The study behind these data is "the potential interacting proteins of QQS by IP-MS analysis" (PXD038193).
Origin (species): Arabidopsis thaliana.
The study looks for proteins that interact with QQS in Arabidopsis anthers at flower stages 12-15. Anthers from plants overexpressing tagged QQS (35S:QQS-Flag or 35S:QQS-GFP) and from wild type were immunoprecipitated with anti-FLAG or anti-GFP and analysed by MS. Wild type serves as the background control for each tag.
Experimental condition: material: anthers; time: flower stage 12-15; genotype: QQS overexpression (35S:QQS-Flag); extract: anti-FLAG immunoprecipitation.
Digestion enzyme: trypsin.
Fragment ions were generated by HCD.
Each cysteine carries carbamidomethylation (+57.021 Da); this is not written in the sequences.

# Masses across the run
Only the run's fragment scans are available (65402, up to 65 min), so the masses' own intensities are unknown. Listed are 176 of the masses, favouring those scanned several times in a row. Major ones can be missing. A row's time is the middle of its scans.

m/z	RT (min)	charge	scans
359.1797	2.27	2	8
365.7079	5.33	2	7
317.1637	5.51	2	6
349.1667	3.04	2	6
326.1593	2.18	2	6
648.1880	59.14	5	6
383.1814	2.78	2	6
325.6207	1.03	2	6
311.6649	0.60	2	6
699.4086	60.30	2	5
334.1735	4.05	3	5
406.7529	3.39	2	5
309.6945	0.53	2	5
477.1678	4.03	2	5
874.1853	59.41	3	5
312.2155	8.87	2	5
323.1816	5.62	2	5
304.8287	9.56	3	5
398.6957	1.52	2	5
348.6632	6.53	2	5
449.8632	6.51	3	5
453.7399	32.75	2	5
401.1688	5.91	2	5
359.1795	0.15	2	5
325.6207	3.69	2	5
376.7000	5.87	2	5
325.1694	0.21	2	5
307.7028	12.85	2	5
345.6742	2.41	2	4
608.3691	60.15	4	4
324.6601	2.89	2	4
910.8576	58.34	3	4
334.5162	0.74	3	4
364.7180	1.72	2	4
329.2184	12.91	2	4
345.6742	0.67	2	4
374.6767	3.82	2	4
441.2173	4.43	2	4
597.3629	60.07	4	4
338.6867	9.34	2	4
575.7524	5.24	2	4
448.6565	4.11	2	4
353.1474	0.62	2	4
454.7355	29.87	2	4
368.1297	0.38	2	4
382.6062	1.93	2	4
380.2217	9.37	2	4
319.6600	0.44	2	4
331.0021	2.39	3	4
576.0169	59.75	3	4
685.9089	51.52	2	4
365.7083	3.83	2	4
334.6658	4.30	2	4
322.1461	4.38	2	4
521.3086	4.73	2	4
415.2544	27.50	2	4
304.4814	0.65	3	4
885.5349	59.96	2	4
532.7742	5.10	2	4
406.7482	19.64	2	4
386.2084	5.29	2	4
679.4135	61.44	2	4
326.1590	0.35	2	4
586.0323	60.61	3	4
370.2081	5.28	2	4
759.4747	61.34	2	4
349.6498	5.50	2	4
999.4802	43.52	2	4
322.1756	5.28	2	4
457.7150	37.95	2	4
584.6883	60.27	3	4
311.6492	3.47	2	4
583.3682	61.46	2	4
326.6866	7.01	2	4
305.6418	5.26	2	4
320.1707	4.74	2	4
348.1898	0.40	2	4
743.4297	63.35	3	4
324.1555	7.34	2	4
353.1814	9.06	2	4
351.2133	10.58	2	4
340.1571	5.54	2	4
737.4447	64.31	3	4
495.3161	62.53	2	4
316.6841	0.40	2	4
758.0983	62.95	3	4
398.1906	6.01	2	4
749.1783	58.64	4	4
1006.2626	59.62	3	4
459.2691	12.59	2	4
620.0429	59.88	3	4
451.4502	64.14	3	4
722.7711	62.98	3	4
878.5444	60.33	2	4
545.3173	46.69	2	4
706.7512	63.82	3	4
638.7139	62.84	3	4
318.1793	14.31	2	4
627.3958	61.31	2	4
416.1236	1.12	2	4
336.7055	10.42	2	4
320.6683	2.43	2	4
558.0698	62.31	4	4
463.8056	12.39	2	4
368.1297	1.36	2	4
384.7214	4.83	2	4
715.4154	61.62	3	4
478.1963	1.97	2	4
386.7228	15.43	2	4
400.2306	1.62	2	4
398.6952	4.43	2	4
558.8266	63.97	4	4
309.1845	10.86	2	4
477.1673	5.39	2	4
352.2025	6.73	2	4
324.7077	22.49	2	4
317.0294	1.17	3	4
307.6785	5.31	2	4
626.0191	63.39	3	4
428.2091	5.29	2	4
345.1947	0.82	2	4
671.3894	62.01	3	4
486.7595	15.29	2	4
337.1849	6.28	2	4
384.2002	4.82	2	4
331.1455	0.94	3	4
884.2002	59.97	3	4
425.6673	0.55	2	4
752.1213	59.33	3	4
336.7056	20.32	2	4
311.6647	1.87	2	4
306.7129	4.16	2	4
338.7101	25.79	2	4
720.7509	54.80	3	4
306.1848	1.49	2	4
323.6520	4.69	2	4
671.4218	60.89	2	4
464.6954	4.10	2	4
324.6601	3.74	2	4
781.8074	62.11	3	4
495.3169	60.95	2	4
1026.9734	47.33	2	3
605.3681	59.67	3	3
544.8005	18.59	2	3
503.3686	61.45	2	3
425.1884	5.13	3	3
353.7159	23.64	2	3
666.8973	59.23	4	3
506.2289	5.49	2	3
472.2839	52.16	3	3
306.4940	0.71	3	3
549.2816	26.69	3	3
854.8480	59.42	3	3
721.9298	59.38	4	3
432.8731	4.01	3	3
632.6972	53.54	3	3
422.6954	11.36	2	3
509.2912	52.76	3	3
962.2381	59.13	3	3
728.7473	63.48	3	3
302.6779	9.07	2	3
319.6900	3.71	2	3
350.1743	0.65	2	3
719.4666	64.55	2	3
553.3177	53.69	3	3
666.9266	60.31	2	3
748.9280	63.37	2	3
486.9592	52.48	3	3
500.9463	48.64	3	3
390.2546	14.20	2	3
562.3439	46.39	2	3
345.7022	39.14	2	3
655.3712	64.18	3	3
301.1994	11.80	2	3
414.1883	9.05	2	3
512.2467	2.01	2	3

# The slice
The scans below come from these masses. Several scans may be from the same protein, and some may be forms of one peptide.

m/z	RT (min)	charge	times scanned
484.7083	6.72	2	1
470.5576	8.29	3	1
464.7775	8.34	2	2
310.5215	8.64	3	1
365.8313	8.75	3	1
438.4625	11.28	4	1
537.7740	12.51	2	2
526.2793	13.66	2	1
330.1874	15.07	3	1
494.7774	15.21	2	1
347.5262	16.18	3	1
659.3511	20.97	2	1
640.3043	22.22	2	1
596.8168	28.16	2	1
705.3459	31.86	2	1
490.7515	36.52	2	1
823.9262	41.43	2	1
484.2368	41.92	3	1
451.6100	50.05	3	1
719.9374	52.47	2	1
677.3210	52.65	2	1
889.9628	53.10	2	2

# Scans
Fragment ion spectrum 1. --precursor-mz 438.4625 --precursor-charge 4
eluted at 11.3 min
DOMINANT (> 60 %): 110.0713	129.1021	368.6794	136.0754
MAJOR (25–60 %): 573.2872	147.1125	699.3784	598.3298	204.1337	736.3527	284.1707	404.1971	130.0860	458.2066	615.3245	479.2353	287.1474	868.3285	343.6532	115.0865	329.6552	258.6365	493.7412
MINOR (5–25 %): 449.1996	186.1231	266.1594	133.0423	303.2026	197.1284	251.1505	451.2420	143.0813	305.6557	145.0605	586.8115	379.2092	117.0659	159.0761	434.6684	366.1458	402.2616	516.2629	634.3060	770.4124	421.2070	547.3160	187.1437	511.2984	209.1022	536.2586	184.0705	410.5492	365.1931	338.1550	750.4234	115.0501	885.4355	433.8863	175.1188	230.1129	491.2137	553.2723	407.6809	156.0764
Hits:
1. IGGNHIGGCDATSNLHK (prob. 0.99)
Marked peaks: y1 = 147.1125; y2 = 284.1707; y4 = 511.2984; y5 = 598.3298; y6 = 699.3784; y7 = 770.4124; y8 = 885.4355; b5 = 479.2353; b10(2+) = 491.2137; y1-H2O = 129.1021; y1-NH3 = 130.0860; y2-H2O = 266.1594; a5 = 451.2420; internal NHI = 365.1931; immonium H = 110.0713; immonium C(cam) = 133.0423

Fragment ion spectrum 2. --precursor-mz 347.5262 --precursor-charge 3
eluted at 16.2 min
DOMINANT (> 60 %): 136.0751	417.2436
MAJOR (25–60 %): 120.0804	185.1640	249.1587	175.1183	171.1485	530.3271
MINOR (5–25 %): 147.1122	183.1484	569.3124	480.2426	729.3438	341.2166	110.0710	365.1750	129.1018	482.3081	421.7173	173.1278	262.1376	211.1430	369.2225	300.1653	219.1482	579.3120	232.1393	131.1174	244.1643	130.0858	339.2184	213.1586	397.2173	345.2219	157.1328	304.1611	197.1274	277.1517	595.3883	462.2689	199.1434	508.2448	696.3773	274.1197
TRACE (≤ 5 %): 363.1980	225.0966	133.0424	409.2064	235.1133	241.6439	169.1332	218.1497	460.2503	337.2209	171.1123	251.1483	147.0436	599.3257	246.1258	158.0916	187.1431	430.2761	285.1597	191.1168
Hits:
1. VVLCSHLGR (prob. 0.99)
Marked peaks: y1 = 175.1183; y2 = 232.1393; y3 = 345.2219; y4(2+) = 241.6439; y5 = 569.3124; y5(2+) = 285.1597; y6 = 729.3438; y6(2+) = 365.1750; y7(2+) = 421.7173; b2 = 199.1434; y1-NH3 = 158.0916; a2 = 171.1485; immonium H = 110.0710; immonium C(cam) = 133.0424

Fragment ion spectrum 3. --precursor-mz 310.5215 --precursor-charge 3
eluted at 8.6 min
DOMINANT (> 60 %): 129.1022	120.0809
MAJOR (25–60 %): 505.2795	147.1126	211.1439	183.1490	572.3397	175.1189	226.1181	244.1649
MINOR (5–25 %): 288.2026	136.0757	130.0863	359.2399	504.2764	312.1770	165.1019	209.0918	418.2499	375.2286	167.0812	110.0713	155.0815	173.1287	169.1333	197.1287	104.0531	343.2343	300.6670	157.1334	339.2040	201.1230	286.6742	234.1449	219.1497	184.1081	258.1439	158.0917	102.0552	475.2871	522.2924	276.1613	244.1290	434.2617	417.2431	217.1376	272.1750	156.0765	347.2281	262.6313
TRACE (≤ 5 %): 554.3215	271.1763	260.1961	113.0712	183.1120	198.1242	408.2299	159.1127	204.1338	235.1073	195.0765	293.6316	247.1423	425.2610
Hits:
1. IDKPGALSK as its M+1 isotope (prob. 0.99)
Marked peaks: y1 = 147.1126; y2 = 234.1449; y3 = 347.2281; y5 = 475.2871; y6 = 572.3397; y6(2+) = 286.6742; y8(2+) = 408.2299; y1-H2O = 129.1022; y1-NH3 = 130.0863; b3-H2O = 339.2040; b5-H2O(2+) = 247.1423; a2 = 201.1230

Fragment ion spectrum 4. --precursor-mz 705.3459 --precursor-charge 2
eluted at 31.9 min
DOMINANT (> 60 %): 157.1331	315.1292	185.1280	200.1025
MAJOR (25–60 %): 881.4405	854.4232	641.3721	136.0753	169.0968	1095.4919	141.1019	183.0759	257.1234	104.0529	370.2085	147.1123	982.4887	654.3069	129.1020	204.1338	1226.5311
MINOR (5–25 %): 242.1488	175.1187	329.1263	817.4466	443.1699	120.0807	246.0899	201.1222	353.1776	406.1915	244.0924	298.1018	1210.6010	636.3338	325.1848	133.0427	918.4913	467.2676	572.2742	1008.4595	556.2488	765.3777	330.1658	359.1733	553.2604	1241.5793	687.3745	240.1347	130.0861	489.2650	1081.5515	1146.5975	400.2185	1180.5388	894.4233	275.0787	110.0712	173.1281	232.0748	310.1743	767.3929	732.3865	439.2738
Hits:
1. PACNISITFSDGK (prob. 0.90)
Marked peaks: y1 = 147.1123; y2 = 204.1338; y4 = 406.1915; y5 = 553.2604; y6 = 654.3069; y7 = 767.3929; y8 = 854.4232; y10 = 1081.5515; y11 = 1241.5793; b2 = 169.0968; b3 = 329.1263; b4 = 443.1699; b5 = 556.2488; y1-H2O = 129.1020; y1-NH3 = 130.0861; a2 = 141.1019; immonium F = 120.0807; immonium C(cam) = 133.0427

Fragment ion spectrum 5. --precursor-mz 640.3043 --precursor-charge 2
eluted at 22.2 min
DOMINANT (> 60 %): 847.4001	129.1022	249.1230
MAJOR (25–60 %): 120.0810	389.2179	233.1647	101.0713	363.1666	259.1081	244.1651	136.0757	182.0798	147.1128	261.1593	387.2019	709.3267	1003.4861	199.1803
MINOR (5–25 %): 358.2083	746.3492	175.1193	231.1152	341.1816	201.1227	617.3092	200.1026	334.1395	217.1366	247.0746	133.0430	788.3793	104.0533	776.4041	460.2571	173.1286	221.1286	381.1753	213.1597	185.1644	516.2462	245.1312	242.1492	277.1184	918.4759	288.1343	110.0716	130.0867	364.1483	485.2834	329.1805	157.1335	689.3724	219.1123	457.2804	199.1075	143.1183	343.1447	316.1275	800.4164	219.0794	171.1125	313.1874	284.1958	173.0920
Hits:
1. EFGVTECVNPK (prob. 0.99)
Marked peaks: y1 = 147.1128; y2 = 244.1651; y3 = 358.2083; y4 = 457.2804; y5 = 617.3092; y6 = 746.3492; y7 = 847.4001; y9 = 1003.4861; b2 = 277.1184; b3 = 334.1395; y1-H2O = 129.1022; y1-NH3 = 130.0867; y3-NH3 = 341.1816; b2-H2O = 259.1081; b3-H2O = 316.1275; b5-H2O = 516.2462; a2 = 249.1230; immonium F = 120.0810; immonium C(cam) = 133.0430

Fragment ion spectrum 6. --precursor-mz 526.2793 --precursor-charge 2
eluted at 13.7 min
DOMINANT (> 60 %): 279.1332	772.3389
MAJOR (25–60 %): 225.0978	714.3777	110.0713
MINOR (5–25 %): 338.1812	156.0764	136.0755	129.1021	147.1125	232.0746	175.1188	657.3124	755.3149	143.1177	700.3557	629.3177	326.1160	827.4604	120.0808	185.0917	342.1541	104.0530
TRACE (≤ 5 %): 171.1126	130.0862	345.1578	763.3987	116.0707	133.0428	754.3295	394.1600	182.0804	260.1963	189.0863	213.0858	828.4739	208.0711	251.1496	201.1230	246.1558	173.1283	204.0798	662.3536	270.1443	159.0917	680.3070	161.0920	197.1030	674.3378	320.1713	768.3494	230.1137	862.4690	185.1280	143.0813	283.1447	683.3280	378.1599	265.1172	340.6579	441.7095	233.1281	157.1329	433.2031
Hits:
1. SHIPLEEAR (prob. 0.40)
Marked peaks: y1 = 175.1188; y2 = 246.1558; y6 = 714.3777; y7 = 827.4604; b2 = 225.0978; b3 = 338.1812; b3-H2O = 320.1713; a2 = 197.1030; immonium H = 110.0713

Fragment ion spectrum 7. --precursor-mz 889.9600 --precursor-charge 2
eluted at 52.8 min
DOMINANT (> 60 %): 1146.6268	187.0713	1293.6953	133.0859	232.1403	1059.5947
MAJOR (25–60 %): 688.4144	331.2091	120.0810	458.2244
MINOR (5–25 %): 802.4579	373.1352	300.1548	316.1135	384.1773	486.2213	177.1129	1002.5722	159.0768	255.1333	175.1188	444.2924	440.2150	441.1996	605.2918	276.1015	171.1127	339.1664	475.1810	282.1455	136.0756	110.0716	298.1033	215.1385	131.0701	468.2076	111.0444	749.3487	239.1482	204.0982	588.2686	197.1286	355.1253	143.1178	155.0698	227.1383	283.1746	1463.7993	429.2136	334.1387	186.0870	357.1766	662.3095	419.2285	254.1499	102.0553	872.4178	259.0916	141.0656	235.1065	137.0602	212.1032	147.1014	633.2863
Hits:
1. GEEGLFSGLSNPFIVGR (prob. 0.70)
2. GEEGLFSGLSNPFLVGR (prob. 0.30)
I/L variants: identical fragment masses.
Marked peaks for the first candidate: y1 = 175.1188; y2 = 232.1403; y3 = 331.2091; y4 = 444.2924; y6 = 688.4144; y7 = 802.4579; y9 = 1002.5722; y10 = 1059.5947; y11 = 1146.6268; y12 = 1293.6953; y14 = 1463.7993; b2 = 187.0713; b3 = 316.1135; b4 = 373.1352; b5 = 486.2213; b6 = 633.2863; b3-H2O = 298.1033; b4-H2O = 355.1253; b5-H2O = 468.2076; b9-H2O = 872.4178; a2 = 159.0768; a5 = 458.2244; a6 = 605.2918; internal GL-CO = 143.1178; internal GL = 171.1127; internal NP = 212.1032; internal FS = 235.1065; internal EE = 259.0916; internal EGL-H2O = 282.1455; internal EGL = 300.1548; immonium E = 102.0553; immonium F = 120.0810

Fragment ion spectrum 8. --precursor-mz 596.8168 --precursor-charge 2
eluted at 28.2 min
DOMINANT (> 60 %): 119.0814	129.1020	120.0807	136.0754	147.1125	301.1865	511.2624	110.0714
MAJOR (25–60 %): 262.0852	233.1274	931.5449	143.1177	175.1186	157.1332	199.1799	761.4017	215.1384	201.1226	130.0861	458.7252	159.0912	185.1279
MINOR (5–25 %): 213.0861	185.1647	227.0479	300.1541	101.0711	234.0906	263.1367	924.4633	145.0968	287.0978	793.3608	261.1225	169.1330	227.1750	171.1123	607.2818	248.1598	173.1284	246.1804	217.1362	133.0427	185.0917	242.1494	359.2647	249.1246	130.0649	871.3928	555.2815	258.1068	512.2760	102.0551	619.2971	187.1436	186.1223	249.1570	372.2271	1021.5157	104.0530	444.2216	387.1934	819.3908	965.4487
Hits:
1. TCSADISVIVK (prob. 0.90)
Marked peaks: y1 = 147.1125; y2 = 246.1804; y3 = 359.2647; y9 = 931.5449; b2 = 262.0852; y1-H2O = 129.1020; y1-NH3 = 130.0861; a2 = 234.0906; immonium C(cam) = 133.0427

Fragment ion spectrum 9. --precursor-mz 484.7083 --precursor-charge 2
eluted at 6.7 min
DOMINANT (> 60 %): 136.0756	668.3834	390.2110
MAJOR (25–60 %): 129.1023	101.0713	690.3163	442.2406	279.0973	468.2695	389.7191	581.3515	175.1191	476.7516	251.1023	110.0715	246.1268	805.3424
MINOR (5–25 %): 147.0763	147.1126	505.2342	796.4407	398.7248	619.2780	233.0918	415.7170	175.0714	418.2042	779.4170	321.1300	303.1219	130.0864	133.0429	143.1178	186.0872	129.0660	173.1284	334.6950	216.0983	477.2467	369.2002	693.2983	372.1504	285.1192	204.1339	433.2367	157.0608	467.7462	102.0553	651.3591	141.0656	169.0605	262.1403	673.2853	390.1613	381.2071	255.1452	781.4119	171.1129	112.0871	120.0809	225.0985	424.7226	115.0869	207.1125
Hits:
1. YDANSGGER (prob. 0.99)
Marked peaks: y1 = 175.1191; y4 = 418.2042; y5 = 505.2342; y6 = 619.2780; y7 = 690.3163; y8 = 805.3424; b2 = 279.0973; y7-NH3 = 673.2853; a2 = 251.1023; immonium E = 102.0553; immonium R-NH3 = 112.0871; immonium Y = 136.0756

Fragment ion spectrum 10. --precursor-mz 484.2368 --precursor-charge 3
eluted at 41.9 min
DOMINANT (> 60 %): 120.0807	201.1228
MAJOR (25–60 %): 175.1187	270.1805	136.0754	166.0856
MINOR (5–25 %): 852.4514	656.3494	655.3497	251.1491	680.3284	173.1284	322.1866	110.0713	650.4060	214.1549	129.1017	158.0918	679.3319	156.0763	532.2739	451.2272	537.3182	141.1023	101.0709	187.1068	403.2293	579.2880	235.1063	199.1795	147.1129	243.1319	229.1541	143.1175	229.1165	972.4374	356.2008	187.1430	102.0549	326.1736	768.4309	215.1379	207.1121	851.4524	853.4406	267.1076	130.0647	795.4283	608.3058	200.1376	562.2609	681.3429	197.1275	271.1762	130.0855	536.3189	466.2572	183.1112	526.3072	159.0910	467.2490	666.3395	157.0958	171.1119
Hits:
1. DILHEYTQEFR (prob. 0.99)
Marked peaks: y1 = 175.1187; y2 = 322.1866; y3 = 451.2272; y4 = 579.2880; y5 = 680.3284; y7 = 972.4374; b2 = 229.1165; b5 = 608.3058; y1-NH3 = 158.0918; y4-NH3 = 562.2609; a2 = 201.1228; immonium Q = 101.0709; immonium E = 102.0549; immonium H = 110.0713; immonium F = 120.0807; immonium Y = 136.0754

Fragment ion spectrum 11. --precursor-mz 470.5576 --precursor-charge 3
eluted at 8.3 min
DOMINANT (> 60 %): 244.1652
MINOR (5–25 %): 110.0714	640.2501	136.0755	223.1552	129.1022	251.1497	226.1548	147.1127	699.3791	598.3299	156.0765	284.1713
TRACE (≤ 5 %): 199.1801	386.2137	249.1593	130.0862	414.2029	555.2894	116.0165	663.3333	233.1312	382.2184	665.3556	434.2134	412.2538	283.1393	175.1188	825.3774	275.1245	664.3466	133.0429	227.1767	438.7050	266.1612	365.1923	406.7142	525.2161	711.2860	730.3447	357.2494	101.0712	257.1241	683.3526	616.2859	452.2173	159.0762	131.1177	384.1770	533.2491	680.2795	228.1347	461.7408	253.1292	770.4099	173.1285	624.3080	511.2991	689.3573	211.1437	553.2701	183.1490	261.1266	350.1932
Relative to scan 1, the neutral mass is about 341.17 Da lighter. The peaks in common include that scan's y1, y2, y4, y5, y6 and y7.
Hits:
1. HIGGCDATSNLHK (prob. 0.99)
Marked peaks: y1 = 147.1127; y2 = 284.1713; y4 = 511.2991; y5 = 598.3299; y6 = 699.3791; y6(2+) = 350.1932; y7 = 770.4099; b2 = 251.1497; b4 = 365.1923; b6 = 640.2501; b7 = 711.2860; y1-H2O = 129.1022; y1-NH3 = 130.0862; y2-H2O = 266.1612; a2 = 223.1552; internal IGG = 228.1347; immonium H = 110.0714; immonium C(cam) = 133.0429

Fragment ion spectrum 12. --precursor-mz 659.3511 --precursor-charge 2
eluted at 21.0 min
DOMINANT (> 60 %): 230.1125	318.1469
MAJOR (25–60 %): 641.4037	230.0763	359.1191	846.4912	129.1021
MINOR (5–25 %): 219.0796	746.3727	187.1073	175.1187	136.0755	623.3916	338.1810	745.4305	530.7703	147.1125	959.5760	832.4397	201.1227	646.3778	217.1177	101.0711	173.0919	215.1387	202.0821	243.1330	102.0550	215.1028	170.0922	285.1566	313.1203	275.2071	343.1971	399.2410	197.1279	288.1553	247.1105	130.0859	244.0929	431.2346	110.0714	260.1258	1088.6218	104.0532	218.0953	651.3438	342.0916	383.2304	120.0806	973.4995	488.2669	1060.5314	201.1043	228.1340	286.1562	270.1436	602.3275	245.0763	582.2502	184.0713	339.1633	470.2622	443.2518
Hits:
1. NDELTVEELKK (prob. 0.99)
Marked peaks: y1 = 147.1125; y2 = 275.2071; y5 = 646.3778; y7 = 846.4912; y8 = 959.5760; y9 = 1088.6218; y10(2+) = 602.3275; b2 = 230.0763; b3 = 359.1191; y1-H2O = 129.1021; y1-NH3 = 130.0859; b3-NH3 = 342.0916; a2 = 202.0821; internal ELTV = 443.2518; immonium E = 102.0550

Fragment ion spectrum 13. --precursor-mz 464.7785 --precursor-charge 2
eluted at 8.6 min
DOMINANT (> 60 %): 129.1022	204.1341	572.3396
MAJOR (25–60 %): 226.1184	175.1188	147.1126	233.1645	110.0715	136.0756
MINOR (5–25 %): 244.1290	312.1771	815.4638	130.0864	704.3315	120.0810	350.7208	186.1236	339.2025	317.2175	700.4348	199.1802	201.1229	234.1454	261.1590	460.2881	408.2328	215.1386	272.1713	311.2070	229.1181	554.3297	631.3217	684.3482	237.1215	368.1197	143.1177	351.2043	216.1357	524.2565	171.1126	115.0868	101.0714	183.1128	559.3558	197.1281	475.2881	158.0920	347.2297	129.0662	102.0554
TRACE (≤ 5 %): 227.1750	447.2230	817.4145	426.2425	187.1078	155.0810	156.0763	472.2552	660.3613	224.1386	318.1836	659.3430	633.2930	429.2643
Hits:
1. IDKPGALSK (prob. 0.99)
Marked peaks: y1 = 147.1126; y2 = 234.1454; y3 = 347.2297; y5 = 475.2881; y6 = 572.3396; y7 = 700.4348; y7(2+) = 350.7208; y8 = 815.4638; y8(2+) = 408.2328; b2 = 229.1181; y1-H2O = 129.1022; y1-NH3 = 130.0864; y2-H2O = 216.1357; y6-H2O = 554.3297; b3-H2O = 339.2025; a2 = 201.1229; internal PGA = 226.1184

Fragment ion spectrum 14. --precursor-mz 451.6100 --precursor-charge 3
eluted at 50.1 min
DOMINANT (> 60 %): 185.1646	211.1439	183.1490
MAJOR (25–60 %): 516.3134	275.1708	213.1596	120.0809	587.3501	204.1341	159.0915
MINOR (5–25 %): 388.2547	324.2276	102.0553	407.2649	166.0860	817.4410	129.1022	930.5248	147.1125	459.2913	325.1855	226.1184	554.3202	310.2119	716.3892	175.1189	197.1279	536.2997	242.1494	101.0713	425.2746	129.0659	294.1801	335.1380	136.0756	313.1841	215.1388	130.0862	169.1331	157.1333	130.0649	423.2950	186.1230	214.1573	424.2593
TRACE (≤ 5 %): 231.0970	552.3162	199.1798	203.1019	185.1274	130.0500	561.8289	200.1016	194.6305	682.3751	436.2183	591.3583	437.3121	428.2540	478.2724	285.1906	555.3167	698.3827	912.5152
Hits:
1. LVPLLTEAGAIAGK (prob. 0.99)
Marked peaks: y1 = 147.1125; y2 = 204.1341; y3 = 275.1708; y4 = 388.2547; y4(2+) = 194.6305; y5 = 459.2913; y6 = 516.3134; y7 = 587.3501; y7(2+) = 294.1801; y8 = 716.3892; y9 = 817.4410; y10 = 930.5248; b2 = 213.1596; b3 = 310.2119; b4 = 423.2950; y1-H2O = 129.1022; y1-NH3 = 130.0862; y2-H2O = 186.1230; y8-H2O = 698.3827; y10-H2O = 912.5152; y12-H2O(2+) = 561.8289; a2 = 185.1646; internal AG-CO = 101.0713; internal AG = 129.0659; internal AI-CO = 157.1333; internal VP-CO = 169.1331; internal PL-CO = 183.1490; internal AI = 185.1274; internal VP = 197.1279; internal AGA = 200.1016; internal TE-CO = 203.1019; internal PL = 211.1439; internal LT = 215.1388; internal TE = 231.0970; internal GAI = 242.1494; internal AGAI = 313.1841; internal PLL = 324.2276; internal PLLT = 425.2746; internal PLLTE = 554.3202; immonium E = 102.0553

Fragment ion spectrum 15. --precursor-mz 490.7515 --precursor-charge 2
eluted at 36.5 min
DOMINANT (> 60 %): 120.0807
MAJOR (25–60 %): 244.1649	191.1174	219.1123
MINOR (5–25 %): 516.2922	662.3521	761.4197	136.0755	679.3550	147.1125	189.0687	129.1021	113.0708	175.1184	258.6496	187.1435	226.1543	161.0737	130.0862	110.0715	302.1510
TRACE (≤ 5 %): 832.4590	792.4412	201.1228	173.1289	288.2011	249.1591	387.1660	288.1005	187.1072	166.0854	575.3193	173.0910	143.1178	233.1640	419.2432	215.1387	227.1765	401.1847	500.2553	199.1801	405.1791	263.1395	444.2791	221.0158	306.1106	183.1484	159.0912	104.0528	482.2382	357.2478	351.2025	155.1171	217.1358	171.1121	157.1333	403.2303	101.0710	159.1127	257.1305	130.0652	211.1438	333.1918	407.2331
Hits:
1. GMIYPPFR (prob. 0.90)
Marked peaks: y1 = 175.1184; y3 = 419.2432; y4 = 516.2922; y4(2+) = 258.6496; y5 = 679.3550; y6 = 792.4412; b2 = 189.0687; b3 = 302.1510; a2 = 161.0737; p-NH3(2+) = 482.2382; immonium M = 104.0528; immonium F = 120.0807; immonium Y = 136.0755
Looks chimeric with: FAVSMSIPK, 2+, precursor 490.27. Ions: y1 = 147.1125; b2 = 219.1123; y2 = 244.1649; y3 = 357.2478; y4 = 444.2791; y5 = 575.3193; y6 = 662.3521; y7 = 761.4197; y8 = 832.4590

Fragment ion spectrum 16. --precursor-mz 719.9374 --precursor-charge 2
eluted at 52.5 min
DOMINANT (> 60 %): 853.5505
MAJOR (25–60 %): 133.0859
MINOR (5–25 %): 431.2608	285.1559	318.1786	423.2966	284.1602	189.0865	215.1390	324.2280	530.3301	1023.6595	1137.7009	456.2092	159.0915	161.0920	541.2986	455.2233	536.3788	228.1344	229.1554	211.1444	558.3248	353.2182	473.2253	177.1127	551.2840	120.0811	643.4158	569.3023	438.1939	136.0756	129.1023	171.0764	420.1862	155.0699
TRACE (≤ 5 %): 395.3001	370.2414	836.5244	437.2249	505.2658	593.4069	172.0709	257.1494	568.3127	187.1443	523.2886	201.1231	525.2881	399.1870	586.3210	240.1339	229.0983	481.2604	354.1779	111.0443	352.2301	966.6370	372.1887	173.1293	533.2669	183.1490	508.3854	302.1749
Hits:
1. TSLNGIPLLVLGNK (prob. 0.99)
Marked peaks: y3 = 318.1786; y4 = 431.2608; y5 = 530.3301; y6 = 643.4158; y8 = 853.5505; y9 = 966.6370; y10 = 1023.6595; y11 = 1137.7009; b2 = 189.0865; b3 = 302.1749; b6 = 586.3210; y1-H2O = 129.1023; y7-NH3(2+) = 370.2414; y8-NH3 = 836.5244; b2-H2O = 171.0764; b3-H2O = 284.1602; b4-NH3 = 399.1870; b5-H2O = 455.2233; b5-NH3 = 456.2092; b6-H2O = 568.3127; a2 = 161.0920; a6 = 558.3248; internal NG = 172.0709; internal SL-CO = 173.1293; internal IP-CO = 183.1490; internal SL = 201.1231; internal IP = 211.1444; internal LN = 228.1344; internal LNG = 285.1559; internal IPL = 324.2280; internal SLNG = 372.1887; internal PLLV = 423.2966; internal PLLVL = 536.3788; internal PLLVLG = 593.4069

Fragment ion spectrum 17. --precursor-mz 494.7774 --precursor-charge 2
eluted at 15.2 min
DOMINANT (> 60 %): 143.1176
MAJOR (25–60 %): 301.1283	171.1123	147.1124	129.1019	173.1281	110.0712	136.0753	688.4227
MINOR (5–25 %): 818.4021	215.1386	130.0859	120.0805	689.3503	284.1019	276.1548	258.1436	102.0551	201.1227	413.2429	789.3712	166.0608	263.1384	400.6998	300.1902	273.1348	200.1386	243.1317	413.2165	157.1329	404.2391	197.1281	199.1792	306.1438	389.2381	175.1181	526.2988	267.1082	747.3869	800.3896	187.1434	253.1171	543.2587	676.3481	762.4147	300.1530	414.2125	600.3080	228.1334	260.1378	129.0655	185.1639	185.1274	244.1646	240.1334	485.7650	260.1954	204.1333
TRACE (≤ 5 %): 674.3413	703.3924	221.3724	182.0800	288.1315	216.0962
Hits:
1. YHSLVIEK (prob. 0.98)
Marked peaks: y1 = 147.1124; y2 = 276.1548; y3 = 389.2381; y6 = 688.4227; y7(2+) = 413.2429; b2 = 301.1283; b5 = 600.3080; y1-H2O = 129.1019; y1-NH3 = 130.0859; y2-H2O = 258.1436; y7-H2O(2+) = 404.2391; a2 = 273.1348; p-H2O(2+) = 485.7650; internal SLV = 300.1902; immonium E = 102.0551; immonium H = 110.0712; immonium Y = 136.0753

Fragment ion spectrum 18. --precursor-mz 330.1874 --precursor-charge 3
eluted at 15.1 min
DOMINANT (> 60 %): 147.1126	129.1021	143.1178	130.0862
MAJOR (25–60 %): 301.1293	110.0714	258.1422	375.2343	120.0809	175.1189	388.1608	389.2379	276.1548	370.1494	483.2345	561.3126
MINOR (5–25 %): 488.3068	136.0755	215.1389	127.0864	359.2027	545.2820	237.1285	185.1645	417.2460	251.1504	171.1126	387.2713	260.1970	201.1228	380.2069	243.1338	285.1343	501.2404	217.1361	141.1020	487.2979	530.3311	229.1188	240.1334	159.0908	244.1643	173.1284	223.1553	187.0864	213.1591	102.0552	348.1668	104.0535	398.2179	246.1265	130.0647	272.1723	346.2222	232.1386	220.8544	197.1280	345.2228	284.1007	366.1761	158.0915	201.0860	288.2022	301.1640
The same neutral mass as scan 17, at another charge and at about the same time. The peaks in common include scan 17's b2, y1, y2 and y3.
Hits:
1. YHSLVIEK (prob. 0.99)
Marked peaks: y1 = 147.1126; y2 = 276.1548; y3 = 389.2379; y4 = 488.3068; b2 = 301.1293; b3 = 388.1608; b4 = 501.2404; y1-H2O = 129.1021; y1-NH3 = 130.0862; y2-H2O = 258.1422; b3-H2O = 370.1494; b4-H2O = 483.2345; immonium E = 102.0552; immonium H = 110.0714; immonium Y = 136.0755

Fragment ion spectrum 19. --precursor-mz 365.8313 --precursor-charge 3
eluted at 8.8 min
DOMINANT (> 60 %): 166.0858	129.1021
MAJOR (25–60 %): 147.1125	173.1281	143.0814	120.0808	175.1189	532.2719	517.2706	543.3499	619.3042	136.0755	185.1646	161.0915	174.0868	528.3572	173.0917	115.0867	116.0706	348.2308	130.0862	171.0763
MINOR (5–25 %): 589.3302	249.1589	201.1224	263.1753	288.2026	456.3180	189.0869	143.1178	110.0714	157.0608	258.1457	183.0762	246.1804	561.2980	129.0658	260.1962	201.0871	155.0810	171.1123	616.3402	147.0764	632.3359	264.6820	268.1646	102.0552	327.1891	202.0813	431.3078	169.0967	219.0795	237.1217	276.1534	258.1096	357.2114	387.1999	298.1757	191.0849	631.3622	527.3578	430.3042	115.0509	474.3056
Hits:
1. SSMVHYDEK (prob. 0.90)
Marked peaks: y1 = 147.1125; y2 = 276.1534; y1-H2O = 129.1021; y1-NH3 = 130.0862; y2-H2O = 258.1457; b2-H2O = 157.0608; a2 = 147.0764; immonium E = 102.0552; immonium H = 110.0714; immonium Y = 136.0755

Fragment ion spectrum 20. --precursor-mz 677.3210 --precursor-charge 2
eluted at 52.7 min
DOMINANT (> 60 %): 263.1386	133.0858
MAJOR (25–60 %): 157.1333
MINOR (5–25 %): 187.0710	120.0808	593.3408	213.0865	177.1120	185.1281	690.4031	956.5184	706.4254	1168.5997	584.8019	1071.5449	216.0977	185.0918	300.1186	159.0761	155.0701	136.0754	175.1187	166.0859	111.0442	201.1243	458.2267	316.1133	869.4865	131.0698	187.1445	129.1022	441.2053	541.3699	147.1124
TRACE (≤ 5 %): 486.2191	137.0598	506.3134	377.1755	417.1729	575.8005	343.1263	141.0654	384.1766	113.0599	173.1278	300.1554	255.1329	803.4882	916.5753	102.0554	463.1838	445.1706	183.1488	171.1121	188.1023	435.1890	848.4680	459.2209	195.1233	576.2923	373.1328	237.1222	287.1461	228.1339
Hits:
1. GEEGLFSGLSNPF (prob. 0.99)
Marked peaks: y1 = 166.0859; y2 = 263.1386; b2 = 187.0710; b3 = 316.1133; b4 = 373.1328; b5 = 486.2191; a2 = 159.0761; a5 = 458.2267; internal EGL = 300.1554; immonium E = 102.0554; immonium F = 120.0808

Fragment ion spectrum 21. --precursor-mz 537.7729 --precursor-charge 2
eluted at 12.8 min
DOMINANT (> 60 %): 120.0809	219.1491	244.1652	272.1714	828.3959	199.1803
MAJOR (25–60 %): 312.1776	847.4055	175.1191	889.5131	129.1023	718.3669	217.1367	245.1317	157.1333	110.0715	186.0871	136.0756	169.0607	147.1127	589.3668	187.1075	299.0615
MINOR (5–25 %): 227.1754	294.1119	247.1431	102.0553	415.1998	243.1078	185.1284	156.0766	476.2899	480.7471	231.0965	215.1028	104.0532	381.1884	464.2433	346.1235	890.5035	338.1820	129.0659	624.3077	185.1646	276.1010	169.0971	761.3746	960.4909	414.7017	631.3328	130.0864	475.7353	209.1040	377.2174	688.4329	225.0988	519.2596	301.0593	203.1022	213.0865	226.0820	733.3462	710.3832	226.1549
Hits:
1. FVGGSLSDHR (prob. 0.90)
Marked peaks: y1 = 175.1191; y2 = 312.1776; y8 = 828.3959; y8(2+) = 414.7017; b2 = 247.1431; a2 = 219.1491; immonium H = 110.0715; immonium F = 120.0809
Looks chimeric with: GQGGSVIVTTR, 2+, precursor 537.80. Ions: b2 = 186.0871; b3 = 243.1078; y3 = 377.2174; y5 = 589.3668; y6 = 688.4329; y9 = 889.5131

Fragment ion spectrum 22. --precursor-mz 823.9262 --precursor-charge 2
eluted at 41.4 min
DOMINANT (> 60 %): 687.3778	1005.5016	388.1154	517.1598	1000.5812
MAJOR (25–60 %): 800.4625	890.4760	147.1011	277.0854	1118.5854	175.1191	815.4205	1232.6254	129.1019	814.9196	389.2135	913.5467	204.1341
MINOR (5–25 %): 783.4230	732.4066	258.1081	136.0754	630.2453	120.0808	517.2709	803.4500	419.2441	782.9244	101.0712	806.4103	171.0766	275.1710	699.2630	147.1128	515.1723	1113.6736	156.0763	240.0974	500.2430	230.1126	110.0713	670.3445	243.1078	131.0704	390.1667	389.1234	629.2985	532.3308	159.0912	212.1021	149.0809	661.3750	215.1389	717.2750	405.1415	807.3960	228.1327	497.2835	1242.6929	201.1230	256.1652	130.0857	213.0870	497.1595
Hits:
1. QEM[Oxidation]ELSLIGLQNAGK (prob. 0.99)
Marked peaks: y1 = 147.1128; y2 = 204.1341; y3 = 275.1710; y4 = 389.2135; y5 = 517.2709; y7 = 687.3778; y8 = 800.4625; y9 = 913.5467; y10 = 1000.5812; y12 = 1242.6929; b2 = 258.1081; b3 = 405.1415; y1-H2O = 129.1019; y1-NH3 = 130.0857; y5-NH3 = 500.2430; y7-NH3 = 670.3445; b2-H2O = 240.0974; b3-NH3 = 388.1154; b4-NH3 = 517.1598; b5-NH3 = 630.2453; b6-NH3 = 717.2750; a1 = 101.0712; a2 = 230.1126; p-H2O(2+) = 814.9196; internal LS = 201.1230; internal QN = 243.1078; internal EM[Oxidation] = 277.0854; internal M[Oxidation]EL = 390.1667; p-H2O(2+)+i = 815.4205

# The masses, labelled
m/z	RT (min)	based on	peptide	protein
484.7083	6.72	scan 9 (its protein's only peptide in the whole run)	YDANSGGER	RPT2B (rests on one peptide)
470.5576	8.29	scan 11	HIGGCDATSNLHK	GRXC2
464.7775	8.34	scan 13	IDKPGALSK	ARL8A (or a close relative)
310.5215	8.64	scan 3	IDKPGALSK as its M+1 isotope	ARL8A (or a close relative)
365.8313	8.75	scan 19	SSMVHYDEK	ASB1 (or a close relative)
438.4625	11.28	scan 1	IGGNHIGGCDATSNLHK	GRXC2
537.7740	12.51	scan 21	FVGGSLSDHR	NADP-ME4
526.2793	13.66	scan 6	SHIPLEEAR (only a guess)	NADP-ME4, if the peptide is right
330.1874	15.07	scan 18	YHSLVIEK	ASB1 (or a close relative)
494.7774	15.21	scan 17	YHSLVIEK	ASB1 (or a close relative)
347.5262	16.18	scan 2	VVLCSHLGR	PGK3
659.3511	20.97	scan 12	NDELTVEELKK	ASB1
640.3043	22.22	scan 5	EFGVTECVNPK	ADH1
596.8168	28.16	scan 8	TCSADISVIVK	PKP3
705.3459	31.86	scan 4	PACNISITFSDGK	VPS26B
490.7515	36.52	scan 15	GMIYPPFR	NADP-ME4
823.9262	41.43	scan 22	QEM[Oxidation]ELSLIGLQNAGK	ARL8A (or a close relative)
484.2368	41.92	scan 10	DILHEYTQEFR	GOS12
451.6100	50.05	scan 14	LVPLLTEAGAIAGK	GRXC2
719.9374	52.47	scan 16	TSLNGIPLLVLGNK	ARL8A (or a close relative)
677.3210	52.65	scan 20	GEEGLFSGLSNPF	ASB1 (or a close relative)
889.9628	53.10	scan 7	GEEGLFSGLSNPFIVGR (I or L uncertain)	ASB1 (or a close relative)

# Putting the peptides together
- Scans 1, 11 and 14: 3 peptides of Glutaredoxin-C2 (GRXC2, Q9FNE2). These scans cover residues 72-88 and 92-105 of its 111 residues.
- Scans 3, 13, 16 and 22: 3 peptides of ADP-ribosylation factor-like protein 8a (ARL8A, Q8VY57). These scans cover residues 18-32 and 117-139 of its 184 residues. Each could also come from a close relative.
- Scans 7, 12, 17, 18, 19 and 20: 5 peptides of Anthranilate synthase beta subunit 1, chloroplastic (ASB1, Q42565). These scans cover residues 104-114 and 178-211 of its 276 residues. 4 of the peptides could also come from a close relative.
- Scans 15 and 21: 2 peptides of NADP-dependent malic enzyme 4, chloroplastic (NADP-ME4, Q9CA83). These scans cover residues 379-388 and 590-597 of its 646 residues. Scan 6 may belong here too.